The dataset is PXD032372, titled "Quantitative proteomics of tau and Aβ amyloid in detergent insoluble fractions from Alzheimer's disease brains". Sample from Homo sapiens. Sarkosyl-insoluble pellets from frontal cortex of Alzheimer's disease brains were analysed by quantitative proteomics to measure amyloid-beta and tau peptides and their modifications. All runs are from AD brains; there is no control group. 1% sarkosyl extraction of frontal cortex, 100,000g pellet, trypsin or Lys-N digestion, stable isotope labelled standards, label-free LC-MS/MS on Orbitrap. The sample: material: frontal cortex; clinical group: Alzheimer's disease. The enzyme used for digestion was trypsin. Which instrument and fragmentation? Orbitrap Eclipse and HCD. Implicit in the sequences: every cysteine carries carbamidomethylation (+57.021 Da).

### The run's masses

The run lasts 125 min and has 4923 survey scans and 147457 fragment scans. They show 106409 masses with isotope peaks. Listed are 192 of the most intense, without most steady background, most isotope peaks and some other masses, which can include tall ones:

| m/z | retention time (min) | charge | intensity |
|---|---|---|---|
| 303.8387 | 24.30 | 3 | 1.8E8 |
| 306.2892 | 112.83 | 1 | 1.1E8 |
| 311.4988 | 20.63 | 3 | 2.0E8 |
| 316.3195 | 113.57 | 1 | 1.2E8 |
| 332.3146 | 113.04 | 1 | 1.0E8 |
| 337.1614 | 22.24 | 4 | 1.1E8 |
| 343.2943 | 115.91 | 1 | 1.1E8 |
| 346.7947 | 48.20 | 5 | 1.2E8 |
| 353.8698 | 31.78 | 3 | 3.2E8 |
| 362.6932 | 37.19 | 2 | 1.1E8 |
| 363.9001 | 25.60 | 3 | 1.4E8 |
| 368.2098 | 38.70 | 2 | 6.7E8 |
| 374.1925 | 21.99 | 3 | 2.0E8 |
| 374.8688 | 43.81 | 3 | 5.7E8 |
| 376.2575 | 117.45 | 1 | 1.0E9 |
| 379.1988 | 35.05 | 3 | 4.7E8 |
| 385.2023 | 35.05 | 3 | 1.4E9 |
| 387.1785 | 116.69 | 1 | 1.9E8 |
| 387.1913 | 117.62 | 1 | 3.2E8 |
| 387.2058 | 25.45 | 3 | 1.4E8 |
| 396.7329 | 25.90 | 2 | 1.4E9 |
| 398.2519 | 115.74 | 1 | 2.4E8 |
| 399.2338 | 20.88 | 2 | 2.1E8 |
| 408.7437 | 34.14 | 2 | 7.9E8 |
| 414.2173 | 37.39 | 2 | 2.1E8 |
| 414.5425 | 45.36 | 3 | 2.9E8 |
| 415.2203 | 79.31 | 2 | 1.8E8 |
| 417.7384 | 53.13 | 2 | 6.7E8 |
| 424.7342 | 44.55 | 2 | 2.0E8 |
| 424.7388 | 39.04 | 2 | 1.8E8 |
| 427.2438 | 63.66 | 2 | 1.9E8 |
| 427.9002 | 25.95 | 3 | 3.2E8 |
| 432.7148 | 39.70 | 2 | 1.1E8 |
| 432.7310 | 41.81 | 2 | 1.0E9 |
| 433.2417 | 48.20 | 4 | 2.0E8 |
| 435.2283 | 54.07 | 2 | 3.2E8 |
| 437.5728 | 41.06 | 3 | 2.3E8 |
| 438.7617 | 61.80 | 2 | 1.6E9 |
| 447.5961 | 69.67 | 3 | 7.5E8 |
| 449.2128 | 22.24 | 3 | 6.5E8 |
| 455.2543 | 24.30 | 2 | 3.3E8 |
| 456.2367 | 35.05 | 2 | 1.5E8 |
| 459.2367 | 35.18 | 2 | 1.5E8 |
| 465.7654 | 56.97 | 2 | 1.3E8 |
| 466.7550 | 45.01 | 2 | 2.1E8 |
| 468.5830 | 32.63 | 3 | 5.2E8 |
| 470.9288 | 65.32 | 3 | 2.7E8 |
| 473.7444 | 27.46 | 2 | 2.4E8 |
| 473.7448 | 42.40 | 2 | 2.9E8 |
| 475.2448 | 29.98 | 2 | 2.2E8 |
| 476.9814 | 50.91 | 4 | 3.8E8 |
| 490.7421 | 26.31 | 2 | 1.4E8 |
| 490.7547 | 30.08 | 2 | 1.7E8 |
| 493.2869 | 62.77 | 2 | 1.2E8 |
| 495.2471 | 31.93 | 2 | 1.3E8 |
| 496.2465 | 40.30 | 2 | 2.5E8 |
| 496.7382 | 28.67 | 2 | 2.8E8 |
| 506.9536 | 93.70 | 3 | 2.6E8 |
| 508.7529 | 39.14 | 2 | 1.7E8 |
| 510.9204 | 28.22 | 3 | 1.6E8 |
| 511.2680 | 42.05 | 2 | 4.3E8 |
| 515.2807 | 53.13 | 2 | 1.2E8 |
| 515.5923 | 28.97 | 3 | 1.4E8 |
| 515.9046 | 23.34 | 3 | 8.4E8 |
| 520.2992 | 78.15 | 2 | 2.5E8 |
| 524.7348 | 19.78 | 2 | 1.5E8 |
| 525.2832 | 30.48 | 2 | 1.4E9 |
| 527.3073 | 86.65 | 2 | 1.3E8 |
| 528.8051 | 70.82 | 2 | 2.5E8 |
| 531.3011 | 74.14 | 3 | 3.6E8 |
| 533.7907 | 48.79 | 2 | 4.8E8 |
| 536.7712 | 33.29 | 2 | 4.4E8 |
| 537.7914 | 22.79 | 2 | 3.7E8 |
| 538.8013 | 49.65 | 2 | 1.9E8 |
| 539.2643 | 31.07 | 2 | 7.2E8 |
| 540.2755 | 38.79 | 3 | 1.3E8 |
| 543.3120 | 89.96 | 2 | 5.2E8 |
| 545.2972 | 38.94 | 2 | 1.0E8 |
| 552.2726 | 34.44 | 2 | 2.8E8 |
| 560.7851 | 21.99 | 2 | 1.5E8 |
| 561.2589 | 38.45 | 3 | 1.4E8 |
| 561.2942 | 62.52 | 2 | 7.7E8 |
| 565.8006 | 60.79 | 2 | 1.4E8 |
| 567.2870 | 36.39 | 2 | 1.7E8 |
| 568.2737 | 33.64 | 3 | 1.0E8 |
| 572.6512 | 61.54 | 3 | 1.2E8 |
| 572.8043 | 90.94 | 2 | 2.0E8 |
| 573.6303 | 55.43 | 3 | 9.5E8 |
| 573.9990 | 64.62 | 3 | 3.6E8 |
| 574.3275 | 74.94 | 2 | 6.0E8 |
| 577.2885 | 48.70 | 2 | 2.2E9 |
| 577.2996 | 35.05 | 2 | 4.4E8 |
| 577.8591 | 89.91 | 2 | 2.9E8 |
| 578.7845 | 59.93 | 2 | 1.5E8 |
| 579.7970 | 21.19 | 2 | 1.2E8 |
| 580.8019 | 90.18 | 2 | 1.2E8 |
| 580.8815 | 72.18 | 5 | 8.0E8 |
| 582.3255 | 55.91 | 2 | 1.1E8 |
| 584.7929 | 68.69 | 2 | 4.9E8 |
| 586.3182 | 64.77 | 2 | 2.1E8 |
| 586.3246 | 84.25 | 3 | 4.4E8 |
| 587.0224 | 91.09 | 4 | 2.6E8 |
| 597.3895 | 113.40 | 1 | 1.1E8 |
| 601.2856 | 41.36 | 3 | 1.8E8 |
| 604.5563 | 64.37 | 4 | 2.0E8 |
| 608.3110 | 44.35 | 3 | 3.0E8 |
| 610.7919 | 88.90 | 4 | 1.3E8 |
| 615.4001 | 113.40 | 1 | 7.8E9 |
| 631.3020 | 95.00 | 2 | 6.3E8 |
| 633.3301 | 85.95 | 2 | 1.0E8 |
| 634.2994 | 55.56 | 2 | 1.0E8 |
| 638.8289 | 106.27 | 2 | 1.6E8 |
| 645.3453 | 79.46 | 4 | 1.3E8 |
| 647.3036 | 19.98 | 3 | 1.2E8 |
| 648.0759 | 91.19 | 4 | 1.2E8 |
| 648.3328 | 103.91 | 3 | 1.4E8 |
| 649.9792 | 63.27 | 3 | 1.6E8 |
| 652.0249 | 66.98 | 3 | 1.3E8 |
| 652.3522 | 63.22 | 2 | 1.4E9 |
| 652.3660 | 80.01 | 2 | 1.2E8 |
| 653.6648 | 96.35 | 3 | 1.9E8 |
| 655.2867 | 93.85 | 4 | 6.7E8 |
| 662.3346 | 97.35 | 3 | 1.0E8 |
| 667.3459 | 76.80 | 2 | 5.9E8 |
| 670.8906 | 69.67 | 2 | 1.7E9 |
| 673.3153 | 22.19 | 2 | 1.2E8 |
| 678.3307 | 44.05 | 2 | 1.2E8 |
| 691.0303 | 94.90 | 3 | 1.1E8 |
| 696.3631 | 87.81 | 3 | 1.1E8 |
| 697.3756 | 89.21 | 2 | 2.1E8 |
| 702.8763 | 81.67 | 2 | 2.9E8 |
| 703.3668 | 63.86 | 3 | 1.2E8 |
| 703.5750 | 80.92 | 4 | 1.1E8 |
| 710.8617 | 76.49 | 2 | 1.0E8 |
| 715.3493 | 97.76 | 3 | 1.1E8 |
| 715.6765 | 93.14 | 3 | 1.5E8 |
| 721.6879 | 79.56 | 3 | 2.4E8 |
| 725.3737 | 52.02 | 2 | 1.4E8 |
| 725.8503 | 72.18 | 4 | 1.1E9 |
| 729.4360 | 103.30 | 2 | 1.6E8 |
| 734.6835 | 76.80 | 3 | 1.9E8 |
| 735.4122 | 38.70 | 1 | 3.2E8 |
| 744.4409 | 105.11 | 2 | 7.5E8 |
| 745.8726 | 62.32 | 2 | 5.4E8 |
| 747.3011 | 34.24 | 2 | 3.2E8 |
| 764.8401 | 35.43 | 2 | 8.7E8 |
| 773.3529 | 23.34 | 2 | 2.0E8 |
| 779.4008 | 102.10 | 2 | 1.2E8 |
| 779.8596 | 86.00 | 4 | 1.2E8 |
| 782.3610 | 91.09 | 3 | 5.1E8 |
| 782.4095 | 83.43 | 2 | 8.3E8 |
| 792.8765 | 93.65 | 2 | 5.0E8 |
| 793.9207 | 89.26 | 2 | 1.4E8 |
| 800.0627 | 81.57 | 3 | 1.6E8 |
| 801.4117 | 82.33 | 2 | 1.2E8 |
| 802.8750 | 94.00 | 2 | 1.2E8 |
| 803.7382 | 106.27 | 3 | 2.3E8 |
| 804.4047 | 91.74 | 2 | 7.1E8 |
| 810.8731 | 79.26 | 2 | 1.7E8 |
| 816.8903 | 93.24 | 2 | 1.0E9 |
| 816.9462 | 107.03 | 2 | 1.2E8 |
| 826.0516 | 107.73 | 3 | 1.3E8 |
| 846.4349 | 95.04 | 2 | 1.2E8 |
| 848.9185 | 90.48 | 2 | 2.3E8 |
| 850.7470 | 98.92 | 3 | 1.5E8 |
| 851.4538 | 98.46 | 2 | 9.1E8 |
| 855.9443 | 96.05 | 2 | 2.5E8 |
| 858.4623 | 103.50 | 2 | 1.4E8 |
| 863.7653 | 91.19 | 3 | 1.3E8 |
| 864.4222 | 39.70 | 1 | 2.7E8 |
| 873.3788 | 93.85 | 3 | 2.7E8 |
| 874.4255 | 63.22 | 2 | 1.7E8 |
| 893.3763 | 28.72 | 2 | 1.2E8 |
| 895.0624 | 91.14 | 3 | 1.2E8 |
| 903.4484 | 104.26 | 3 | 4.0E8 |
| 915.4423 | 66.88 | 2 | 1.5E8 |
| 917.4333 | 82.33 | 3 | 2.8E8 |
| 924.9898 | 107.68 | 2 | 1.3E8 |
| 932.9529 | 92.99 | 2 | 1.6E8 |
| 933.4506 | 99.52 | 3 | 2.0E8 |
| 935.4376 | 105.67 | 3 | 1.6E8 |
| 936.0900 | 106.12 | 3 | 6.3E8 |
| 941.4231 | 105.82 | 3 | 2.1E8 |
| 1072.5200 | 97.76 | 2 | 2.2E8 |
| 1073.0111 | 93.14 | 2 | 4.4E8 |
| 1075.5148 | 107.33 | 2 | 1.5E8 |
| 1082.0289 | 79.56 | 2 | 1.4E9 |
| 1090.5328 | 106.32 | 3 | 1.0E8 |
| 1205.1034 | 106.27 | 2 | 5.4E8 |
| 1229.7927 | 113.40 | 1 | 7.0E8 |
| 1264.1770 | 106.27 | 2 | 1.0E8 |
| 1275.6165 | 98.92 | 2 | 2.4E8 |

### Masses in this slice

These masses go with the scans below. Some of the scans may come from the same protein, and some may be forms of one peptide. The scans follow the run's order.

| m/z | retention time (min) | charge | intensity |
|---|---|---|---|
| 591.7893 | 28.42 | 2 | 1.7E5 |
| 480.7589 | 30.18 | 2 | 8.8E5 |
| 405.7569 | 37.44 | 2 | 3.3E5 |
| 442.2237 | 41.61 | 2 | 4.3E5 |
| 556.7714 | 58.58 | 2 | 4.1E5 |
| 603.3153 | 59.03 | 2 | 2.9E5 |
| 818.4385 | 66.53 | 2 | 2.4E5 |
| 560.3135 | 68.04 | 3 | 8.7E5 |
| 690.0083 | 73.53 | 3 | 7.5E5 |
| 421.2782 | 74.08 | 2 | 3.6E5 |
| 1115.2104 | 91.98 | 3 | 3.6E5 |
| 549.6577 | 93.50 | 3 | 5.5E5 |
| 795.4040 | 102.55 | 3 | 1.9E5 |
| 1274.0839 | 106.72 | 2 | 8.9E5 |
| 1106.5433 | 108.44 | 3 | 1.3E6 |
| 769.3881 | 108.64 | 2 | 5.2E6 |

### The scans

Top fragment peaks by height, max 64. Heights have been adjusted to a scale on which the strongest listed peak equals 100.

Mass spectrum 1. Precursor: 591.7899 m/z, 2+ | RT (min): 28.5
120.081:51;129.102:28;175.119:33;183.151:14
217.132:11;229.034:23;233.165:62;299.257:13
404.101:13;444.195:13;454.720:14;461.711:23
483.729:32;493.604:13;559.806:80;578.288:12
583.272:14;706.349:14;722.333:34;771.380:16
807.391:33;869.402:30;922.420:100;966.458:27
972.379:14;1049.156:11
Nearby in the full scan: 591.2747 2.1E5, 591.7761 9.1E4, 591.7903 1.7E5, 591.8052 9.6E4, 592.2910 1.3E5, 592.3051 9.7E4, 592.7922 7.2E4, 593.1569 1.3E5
Top hit: FIDTQTSQSR
Match confidence: very high
Fragment annotation: 922.420 (y8), 233.165 (a2), 120.081 (immonium F), 807.391 (y7), 175.119 (y1), 461.711 (y8++), 583.272 (precursor-NH3++), 706.349 (b6), 578.288 (y5)

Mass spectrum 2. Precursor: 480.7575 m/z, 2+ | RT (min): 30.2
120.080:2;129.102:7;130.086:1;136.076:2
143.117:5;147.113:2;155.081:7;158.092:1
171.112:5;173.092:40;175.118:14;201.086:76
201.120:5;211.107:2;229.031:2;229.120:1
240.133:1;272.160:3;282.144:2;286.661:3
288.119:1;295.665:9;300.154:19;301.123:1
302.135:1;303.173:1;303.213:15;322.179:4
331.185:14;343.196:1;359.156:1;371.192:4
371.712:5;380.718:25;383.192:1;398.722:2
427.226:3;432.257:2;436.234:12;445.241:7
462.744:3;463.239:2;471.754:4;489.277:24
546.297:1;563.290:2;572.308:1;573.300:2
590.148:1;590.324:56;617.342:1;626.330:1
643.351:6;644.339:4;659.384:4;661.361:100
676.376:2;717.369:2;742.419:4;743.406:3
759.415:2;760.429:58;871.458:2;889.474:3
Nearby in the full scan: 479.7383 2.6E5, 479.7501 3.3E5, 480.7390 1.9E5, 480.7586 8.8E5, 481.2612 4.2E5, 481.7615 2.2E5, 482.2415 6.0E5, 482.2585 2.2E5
Top hit: AEVATGEKR
Match confidence: very high
Fragment annotation: 661.361 (y6), 201.086 (b2), 760.429 (y7), 590.324 (y5), 173.092 (a2), 380.718 (y7++), 489.277 (y4), 300.154 (b3), 303.213 (y2), 175.118 (y1), 331.185 (y6++), 436.234 (y8-H2O++), 295.665 (y5++), 445.241 (y8++), 643.351 (y6-H2O), 143.117 (VA-CO internal), 171.112 (VA internal), 371.712 (y7-H2O++), 644.339 (y6-NH3), 322.179 (y6-H2O++), 742.419 (y7-H2O), 471.754 (precursor-H2O++), 371.192 (b4), 743.406 (y7-NH3), 272.160 (a3), 889.474 (y8), 286.661 (y5-H2O++), 573.300 (y5-NH3), 871.458 (y8-H2O), 211.107 (EV-H2O internal), 432.257 (y3), 282.144 (b3-H2O), 343.196 (a4), 158.092 (y1-NH3), 572.308 (y5-H2O), 229.120 (EV internal), 288.119 (TGE internal), 359.156 (ATGE internal)

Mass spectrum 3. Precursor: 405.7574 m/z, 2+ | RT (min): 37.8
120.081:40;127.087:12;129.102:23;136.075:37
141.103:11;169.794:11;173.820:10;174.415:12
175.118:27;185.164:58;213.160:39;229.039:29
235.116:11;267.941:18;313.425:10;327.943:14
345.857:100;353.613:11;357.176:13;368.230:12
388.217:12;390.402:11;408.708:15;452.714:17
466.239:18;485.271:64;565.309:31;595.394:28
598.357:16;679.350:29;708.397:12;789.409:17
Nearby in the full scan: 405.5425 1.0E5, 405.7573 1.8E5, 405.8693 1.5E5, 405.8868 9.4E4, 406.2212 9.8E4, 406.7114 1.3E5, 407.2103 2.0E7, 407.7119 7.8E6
Top hit: VLIPPGSK
Match confidence: high
Fragment annotation: 485.271 (y5), 185.164 (a2), 213.160 (b2), 129.102 (y1-H2O), 598.357 (y6), 388.217 (y4)

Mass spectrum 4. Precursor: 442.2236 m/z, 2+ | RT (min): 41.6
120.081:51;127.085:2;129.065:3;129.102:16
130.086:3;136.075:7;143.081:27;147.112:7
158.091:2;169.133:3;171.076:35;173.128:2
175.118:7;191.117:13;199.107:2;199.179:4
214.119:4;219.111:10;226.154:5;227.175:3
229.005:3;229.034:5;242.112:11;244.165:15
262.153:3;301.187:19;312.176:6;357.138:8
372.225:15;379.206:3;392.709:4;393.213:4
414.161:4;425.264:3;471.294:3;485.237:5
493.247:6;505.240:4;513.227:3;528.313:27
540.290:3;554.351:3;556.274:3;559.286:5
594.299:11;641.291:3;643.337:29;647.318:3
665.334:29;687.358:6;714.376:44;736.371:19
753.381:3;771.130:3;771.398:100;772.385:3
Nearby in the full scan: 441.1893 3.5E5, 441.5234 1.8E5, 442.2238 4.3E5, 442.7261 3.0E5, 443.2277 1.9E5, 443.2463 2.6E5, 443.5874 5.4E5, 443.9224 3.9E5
Top hit: FAATNFGR
Match confidence: very high
Fragment annotation: 120.081 (immonium F), 665.334 (y6), 736.371 (y7), 191.117 (a2), 594.299 (y5), 219.111 (b2), 175.118 (y1), 493.247 (y4), 505.240 (b5), 647.318 (y6-H2O), 262.153 (a3), 379.206 (y3), 158.091 (y1-NH3)

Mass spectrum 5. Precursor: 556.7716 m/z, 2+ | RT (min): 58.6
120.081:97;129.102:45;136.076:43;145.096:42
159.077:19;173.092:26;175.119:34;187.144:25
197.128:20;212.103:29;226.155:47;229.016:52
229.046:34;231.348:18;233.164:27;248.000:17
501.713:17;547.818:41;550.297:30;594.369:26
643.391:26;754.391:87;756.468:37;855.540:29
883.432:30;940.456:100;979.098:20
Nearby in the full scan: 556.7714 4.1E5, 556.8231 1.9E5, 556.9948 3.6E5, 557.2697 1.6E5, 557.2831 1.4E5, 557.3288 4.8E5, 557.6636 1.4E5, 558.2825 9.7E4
Top hit: ATGEGFVEFR
Match confidence: very high
Fragment annotation: 940.456 (y8), 120.081 (immonium F), 754.391 (y6), 145.096 (a2), 175.119 (y1), 883.432 (y7), 550.297 (y4), 212.103 (b3-H2O), 173.092 (b2), 159.077 (TG internal)

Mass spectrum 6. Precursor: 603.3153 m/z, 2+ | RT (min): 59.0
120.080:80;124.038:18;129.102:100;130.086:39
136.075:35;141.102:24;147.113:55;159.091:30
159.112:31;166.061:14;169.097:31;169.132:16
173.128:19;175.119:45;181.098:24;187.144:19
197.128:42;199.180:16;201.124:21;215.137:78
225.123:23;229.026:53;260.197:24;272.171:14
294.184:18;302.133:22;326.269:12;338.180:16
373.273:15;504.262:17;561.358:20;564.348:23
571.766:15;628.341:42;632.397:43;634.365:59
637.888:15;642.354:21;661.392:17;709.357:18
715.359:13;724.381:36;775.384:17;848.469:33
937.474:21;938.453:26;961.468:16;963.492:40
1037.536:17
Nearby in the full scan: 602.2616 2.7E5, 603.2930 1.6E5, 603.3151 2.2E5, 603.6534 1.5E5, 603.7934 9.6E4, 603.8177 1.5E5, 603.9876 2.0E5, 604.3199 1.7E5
Top hit: ELDSEASTILK
Match confidence: very high
Fragment annotation: 129.102 (y1-H2O), 215.137 (a2), 147.113 (y1), 632.397 (y6), 963.492 (y9), 130.086 (y1-NH3), 848.469 (y8), 260.197 (y2), 225.123 (b2-H2O), 561.358 (y5)

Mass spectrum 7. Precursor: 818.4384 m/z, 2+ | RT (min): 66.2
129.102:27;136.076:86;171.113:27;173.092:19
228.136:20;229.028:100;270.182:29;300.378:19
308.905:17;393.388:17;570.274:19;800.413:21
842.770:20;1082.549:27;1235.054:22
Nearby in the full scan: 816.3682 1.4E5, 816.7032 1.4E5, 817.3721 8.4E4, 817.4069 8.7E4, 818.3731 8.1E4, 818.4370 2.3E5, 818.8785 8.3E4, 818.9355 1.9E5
Top hit: AVVVNAAQLASYSQSK
Match confidence: low
Fragment annotation: 136.076 (immonium Y), 270.182 (b3), 129.102 (y1-H2O), 1082.549 (y10), 171.113 (b2)

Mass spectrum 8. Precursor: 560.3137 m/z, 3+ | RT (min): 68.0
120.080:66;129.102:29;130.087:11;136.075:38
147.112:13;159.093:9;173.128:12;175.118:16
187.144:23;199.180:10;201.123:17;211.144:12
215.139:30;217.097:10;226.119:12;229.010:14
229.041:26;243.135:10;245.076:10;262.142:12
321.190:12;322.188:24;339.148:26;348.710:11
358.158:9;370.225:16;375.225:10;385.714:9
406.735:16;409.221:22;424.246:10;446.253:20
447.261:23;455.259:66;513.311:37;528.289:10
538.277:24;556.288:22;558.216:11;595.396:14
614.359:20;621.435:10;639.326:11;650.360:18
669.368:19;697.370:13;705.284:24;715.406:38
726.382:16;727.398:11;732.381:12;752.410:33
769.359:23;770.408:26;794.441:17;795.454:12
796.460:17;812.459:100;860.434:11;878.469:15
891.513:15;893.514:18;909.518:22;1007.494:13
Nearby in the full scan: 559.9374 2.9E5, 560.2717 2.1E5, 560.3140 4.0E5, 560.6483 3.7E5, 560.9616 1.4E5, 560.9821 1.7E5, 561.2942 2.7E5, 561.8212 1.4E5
Top hit: ALHSFITPPTTPQLR
Match confidence: very high
Fragment annotation: 812.459 (y7), 455.259 (y8++), 120.080 (immonium F), 715.406 (y6), 513.311 (y4), 752.410 (b7-H2O), 215.139 (IT internal), 770.408 (b7), 322.188 (b3), 538.277 (b5-H2O), 187.144 (IT-CO internal), 409.221 (b4), 909.518 (y8), 556.288 (b5), 446.253 (y8-H2O++), 614.359 (y5), 669.368 (b6), 794.441 (y7-H2O), 175.118 (y1), 406.735 (y7++), 891.513 (y8-H2O), 226.119 (PQ internal), 795.454 (y14-H2O++), 528.289 (a5), 385.714 (b7++)

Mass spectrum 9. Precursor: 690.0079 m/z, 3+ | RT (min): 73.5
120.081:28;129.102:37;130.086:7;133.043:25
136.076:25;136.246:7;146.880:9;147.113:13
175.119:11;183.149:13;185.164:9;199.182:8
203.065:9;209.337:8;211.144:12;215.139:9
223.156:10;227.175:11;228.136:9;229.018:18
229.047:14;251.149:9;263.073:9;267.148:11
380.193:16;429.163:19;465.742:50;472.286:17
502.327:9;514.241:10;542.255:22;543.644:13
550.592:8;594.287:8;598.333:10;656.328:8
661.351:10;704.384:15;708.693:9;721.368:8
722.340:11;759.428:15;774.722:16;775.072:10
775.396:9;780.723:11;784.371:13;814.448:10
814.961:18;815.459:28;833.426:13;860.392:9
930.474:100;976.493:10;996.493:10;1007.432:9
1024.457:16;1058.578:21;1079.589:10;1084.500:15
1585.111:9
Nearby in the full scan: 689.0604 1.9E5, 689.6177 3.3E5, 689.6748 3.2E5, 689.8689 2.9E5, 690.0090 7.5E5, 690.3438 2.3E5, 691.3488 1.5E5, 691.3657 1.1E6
Top hit: SDYDKISSQLPESDILEK via the M+1 peak
Match confidence: high
Fragment annotation: 930.474 (y8), 465.742 (y8++), 129.102 (y1-H2O), 136.076 (immonium Y), 429.163 (PESD internal), 1024.457 (b9), 704.384 (y6), 833.426 (y7), 147.113 (y1), 722.340 (b6), 203.065 (b2), 1007.432 (b9-NH3), 502.327 (y4), 721.368 (y13-NH3++), 130.086 (y1-NH3)

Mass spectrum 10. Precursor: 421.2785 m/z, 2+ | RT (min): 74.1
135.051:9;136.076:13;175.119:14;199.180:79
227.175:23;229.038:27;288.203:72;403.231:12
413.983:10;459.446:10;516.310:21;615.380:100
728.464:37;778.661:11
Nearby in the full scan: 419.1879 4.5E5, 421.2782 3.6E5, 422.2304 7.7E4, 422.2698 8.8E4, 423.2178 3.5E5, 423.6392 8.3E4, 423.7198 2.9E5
Top hit: IIVLDLR
Match confidence: moderate
Close rivals: ILVLDLR, very low
Fragment annotation for the leading candidate: 615.380 (y5), 199.180 (a2), 288.203 (y2), 728.464 (y6), 227.175 (b2), 516.310 (y4), 175.119 (y1), 403.231 (y3)

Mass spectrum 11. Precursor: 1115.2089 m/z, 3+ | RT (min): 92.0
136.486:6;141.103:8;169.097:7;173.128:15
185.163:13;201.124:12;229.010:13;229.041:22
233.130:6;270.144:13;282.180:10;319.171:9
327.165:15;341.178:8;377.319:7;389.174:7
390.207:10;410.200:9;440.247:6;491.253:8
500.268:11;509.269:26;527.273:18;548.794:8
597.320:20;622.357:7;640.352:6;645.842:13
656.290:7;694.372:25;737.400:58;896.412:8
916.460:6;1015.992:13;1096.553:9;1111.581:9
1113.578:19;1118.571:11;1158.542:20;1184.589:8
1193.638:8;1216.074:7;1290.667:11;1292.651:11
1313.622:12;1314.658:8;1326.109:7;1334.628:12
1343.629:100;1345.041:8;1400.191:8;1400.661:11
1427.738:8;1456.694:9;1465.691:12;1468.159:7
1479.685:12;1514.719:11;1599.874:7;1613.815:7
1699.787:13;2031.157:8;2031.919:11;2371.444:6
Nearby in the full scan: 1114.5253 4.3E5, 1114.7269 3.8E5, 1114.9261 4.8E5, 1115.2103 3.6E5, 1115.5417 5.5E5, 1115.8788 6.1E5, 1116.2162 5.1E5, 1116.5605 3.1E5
Top hit: SISVSALPASDSPTPSFSEGLSDTCIPLHASGR
Match confidence: high
Fragment annotation: 1343.629 (y26++), 737.400 (y7), 1158.542 (y22++), 527.273 (y5), 173.128 (a2), 270.144 (b3-H2O), 1015.992 (y19++), 1699.787 (y16), 201.124 (b2), 1334.628 (y26-H2O++), 1313.622 (y12), 282.180 (ALP internal), 390.207 (y4), 1111.581 (y10), 319.171 (y3), 141.103 (PA-CO internal), 1400.191 (y27++), 1216.074 (y23++), 169.097 (PA internal), 640.352 (y6)

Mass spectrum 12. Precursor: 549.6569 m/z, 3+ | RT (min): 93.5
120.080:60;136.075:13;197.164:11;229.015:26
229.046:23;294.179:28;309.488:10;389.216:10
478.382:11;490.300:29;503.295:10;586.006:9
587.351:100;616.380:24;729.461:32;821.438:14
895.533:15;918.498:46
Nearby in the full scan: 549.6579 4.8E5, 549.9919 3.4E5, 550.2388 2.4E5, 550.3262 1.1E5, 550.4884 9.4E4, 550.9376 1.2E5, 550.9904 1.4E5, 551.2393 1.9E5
Top hit: KVFQLLPSFPTLTR
Match confidence: high
Fragment annotation: 587.351 (y5), 120.080 (immonium F), 918.498 (y8), 729.461 (b6), 490.300 (y4), 294.179 (y5++), 616.380 (b5), 895.533 (b8-H2O), 821.438 (y7), 389.216 (FQL internal), 503.295 (b4)

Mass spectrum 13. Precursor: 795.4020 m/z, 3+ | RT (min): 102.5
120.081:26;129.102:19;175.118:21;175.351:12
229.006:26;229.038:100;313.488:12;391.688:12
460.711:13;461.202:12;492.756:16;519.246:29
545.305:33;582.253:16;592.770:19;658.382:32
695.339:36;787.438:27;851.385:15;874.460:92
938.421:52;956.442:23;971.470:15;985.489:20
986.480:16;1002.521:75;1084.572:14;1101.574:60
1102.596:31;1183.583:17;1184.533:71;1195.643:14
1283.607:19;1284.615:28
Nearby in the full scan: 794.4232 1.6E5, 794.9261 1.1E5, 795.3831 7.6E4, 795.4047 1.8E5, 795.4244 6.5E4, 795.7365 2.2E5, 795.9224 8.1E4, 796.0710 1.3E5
Top hit: HSIDEISSSVEVVQSEIEQLR
Match confidence: very high
Fragment annotation: 874.460 (y7), 1002.521 (y8), 1184.533 (b11), 1101.574 (y9), 938.421 (b9-H2O), 695.339 (b6), 545.305 (y4), 658.382 (y5), 519.246 (b10-H2O++), 1284.615 (b12 iso1), 787.438 (y6), 956.442 (b9), 175.118 (y1), 985.489 (y8-NH3), 1283.607 (b12), 592.770 (b11++), 492.756 (y8-H2O++), 582.253 (b5), 851.385 (b8-H2O), 1084.572 (y9-NH3), 391.688 (b7++)

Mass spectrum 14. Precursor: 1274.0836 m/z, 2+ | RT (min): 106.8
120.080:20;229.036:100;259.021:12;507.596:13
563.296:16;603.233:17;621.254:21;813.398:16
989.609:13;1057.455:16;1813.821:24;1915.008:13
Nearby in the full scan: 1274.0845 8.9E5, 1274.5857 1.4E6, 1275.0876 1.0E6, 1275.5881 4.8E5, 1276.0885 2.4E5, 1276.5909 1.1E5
Top hit: TAFDDAIAELDTLNEDSYKDSTL
Match confidence: low
Fragment annotation: 1813.821 (y16), 621.254 (b6), 120.080 (immonium F), 603.233 (b6-H2O), 563.296 (y5), 813.398 (y7), 1057.455 (y9)

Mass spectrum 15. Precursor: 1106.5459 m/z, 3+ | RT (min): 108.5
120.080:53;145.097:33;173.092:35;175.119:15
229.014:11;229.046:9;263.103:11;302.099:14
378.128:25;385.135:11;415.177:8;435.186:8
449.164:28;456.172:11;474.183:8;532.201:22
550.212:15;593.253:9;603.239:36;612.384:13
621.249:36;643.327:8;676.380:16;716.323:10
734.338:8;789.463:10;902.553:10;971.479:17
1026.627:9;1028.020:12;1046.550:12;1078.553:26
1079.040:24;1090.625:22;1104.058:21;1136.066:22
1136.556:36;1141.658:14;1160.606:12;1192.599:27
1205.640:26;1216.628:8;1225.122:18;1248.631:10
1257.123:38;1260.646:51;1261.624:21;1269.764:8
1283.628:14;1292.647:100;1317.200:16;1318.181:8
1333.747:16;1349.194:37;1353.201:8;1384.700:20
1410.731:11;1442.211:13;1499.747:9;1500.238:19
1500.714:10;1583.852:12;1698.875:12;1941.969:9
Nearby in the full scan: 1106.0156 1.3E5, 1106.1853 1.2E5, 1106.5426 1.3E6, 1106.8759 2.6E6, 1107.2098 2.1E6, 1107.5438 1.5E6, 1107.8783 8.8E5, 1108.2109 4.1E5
Top hit: TAFDDAIAELDTLNEDSYKDSTLIM[Oxidation]QLLR
Match confidence: high
Fragment annotation: 1292.647 (y22++), 120.080 (immonium F), 1260.646 (y22-CH4SO++), 1257.123 (y21++), 1349.194 (y23++), 621.249 (b6), 603.239 (b6-H2O), 173.092 (b2), 145.097 (a2), 449.164 (AFDD internal), 1192.599 (y20++), 1205.640 (y10), 1078.553 (y18++), 378.128 (FDD internal), 1136.066 (y19++), 1090.625 (y9), 532.201 (b5-H2O), 1104.058 (y19-CH4SO++), 1384.700 (y24++), 1500.238 (y26++ iso1), 1225.122 (y21-CH4SO++), 971.479 (y16++), 1333.747 (y11), 676.380 (y5), 550.212 (b5), 175.119 (y1), 1283.628 (y22-H2O++), 302.099 (DDA internal), 1141.658 (y10-CH4SO), 1442.211 (y25++), 612.384 (y5-CH4SO), 1028.020 (y17++), 1583.852 (y13), 1698.875 (y14), 1046.550 (y18-CH4SO++), 1160.606 (y20-CH4SO++), 263.103 (FD internal), 716.323 (b7-H2O), 789.463 (y6), 902.553 (y7), 1499.747 (y26++), 1026.627 (y9-CH4SO), 1941.969 (y16), 593.253 (a6), 435.186 (b4), 734.338 (b7)

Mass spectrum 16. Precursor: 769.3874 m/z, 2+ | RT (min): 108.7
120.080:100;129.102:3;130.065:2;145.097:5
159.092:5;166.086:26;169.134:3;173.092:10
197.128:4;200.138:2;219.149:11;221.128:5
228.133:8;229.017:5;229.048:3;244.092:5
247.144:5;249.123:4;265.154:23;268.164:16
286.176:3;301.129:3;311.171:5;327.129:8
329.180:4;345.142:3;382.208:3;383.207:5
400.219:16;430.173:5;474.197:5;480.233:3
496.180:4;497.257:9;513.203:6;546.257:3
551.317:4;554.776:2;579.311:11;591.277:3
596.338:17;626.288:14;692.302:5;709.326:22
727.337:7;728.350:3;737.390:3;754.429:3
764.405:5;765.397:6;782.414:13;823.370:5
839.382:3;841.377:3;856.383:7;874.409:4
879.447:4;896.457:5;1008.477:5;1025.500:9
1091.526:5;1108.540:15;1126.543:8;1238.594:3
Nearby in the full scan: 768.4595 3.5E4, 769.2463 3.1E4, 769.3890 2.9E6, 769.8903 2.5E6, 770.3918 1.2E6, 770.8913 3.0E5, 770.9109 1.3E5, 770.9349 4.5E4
Top hit: LTNAGM[Oxidation]LEVSACKK
Match confidence: low
Fragment annotation: 400.219 (b4), 311.171 (b3-H2O), 197.128 (b2-H2O), 329.180 (b3), 382.208 (b4-H2O), 737.390 (precursor-CH4SO++), 129.102 (y1-H2O)

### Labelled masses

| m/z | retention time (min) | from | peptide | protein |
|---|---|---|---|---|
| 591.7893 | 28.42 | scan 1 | FIDTQTSQSR | UNC13C |
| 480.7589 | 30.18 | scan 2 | AEVATGEKR | YWHAG |
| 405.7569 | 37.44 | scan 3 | VLIPPGSK | MEF2C |
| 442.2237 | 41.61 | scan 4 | FAATNFGR | UNC13C |
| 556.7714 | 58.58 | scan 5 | ATGEGFVEFR | RBM12 |
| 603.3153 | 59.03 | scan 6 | ELDSEASTILK | UNC13C |
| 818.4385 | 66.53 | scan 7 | AVVVNAAQLASYSQSK (uncertain) | SLC25A11, if the peptide is right |
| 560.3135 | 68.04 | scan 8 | ALHSFITPPTTPQLR | KSR1 |
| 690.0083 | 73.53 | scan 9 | SDYDKISSQLPESDILEK via the M+1 peak | UNC13C |
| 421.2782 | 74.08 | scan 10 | IIVLDLR (I or L uncertain) | STAMBPL1 (or a close relative) |
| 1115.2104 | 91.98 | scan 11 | SISVSALPASDSPTPSFSEGLSDTCIPLHASGR | KSR1 |
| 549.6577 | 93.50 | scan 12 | KVFQLLPSFPTLTR | KSR1 |
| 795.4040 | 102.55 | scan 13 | HSIDEISSSVEVVQSEIEQLR | UNC13C |
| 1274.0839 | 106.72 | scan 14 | TAFDDAIAELDTLNEDSYKDSTL (uncertain) | YWHAG, if the peptide is right |
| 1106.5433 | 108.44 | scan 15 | TAFDDAIAELDTLNEDSYKDSTLIM[Oxidation]QLLR | YWHAG |
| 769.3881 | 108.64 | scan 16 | LTNAGM[Oxidation]LEVSACKK (uncertain) | STAMBPL1, if the peptide is right |

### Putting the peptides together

- Scans 1, 4, 6, 9 and 13: 5 peptides of Protein unc-13 homolog C (UNC13C, Q8NB66). These scans cover residues 272-292, 505-522, 1469-1476, 1819-1829 and 2028-2037 of its 2214 residues.
- Scans 2 and 15: 2 peptides of 14-3-3 protein gamma (YWHAG, P61981). These scans cover residues 135-143 and 199-227 of its 247 residues. Scan 14 may belong here too.
- Scans 8, 11 and 12: 3 peptides of Kinase suppressor of Ras 1 (KSR1, Q8IVT5). These scans cover residues 227-259, 264-278 and 295-308 of its 923 residues.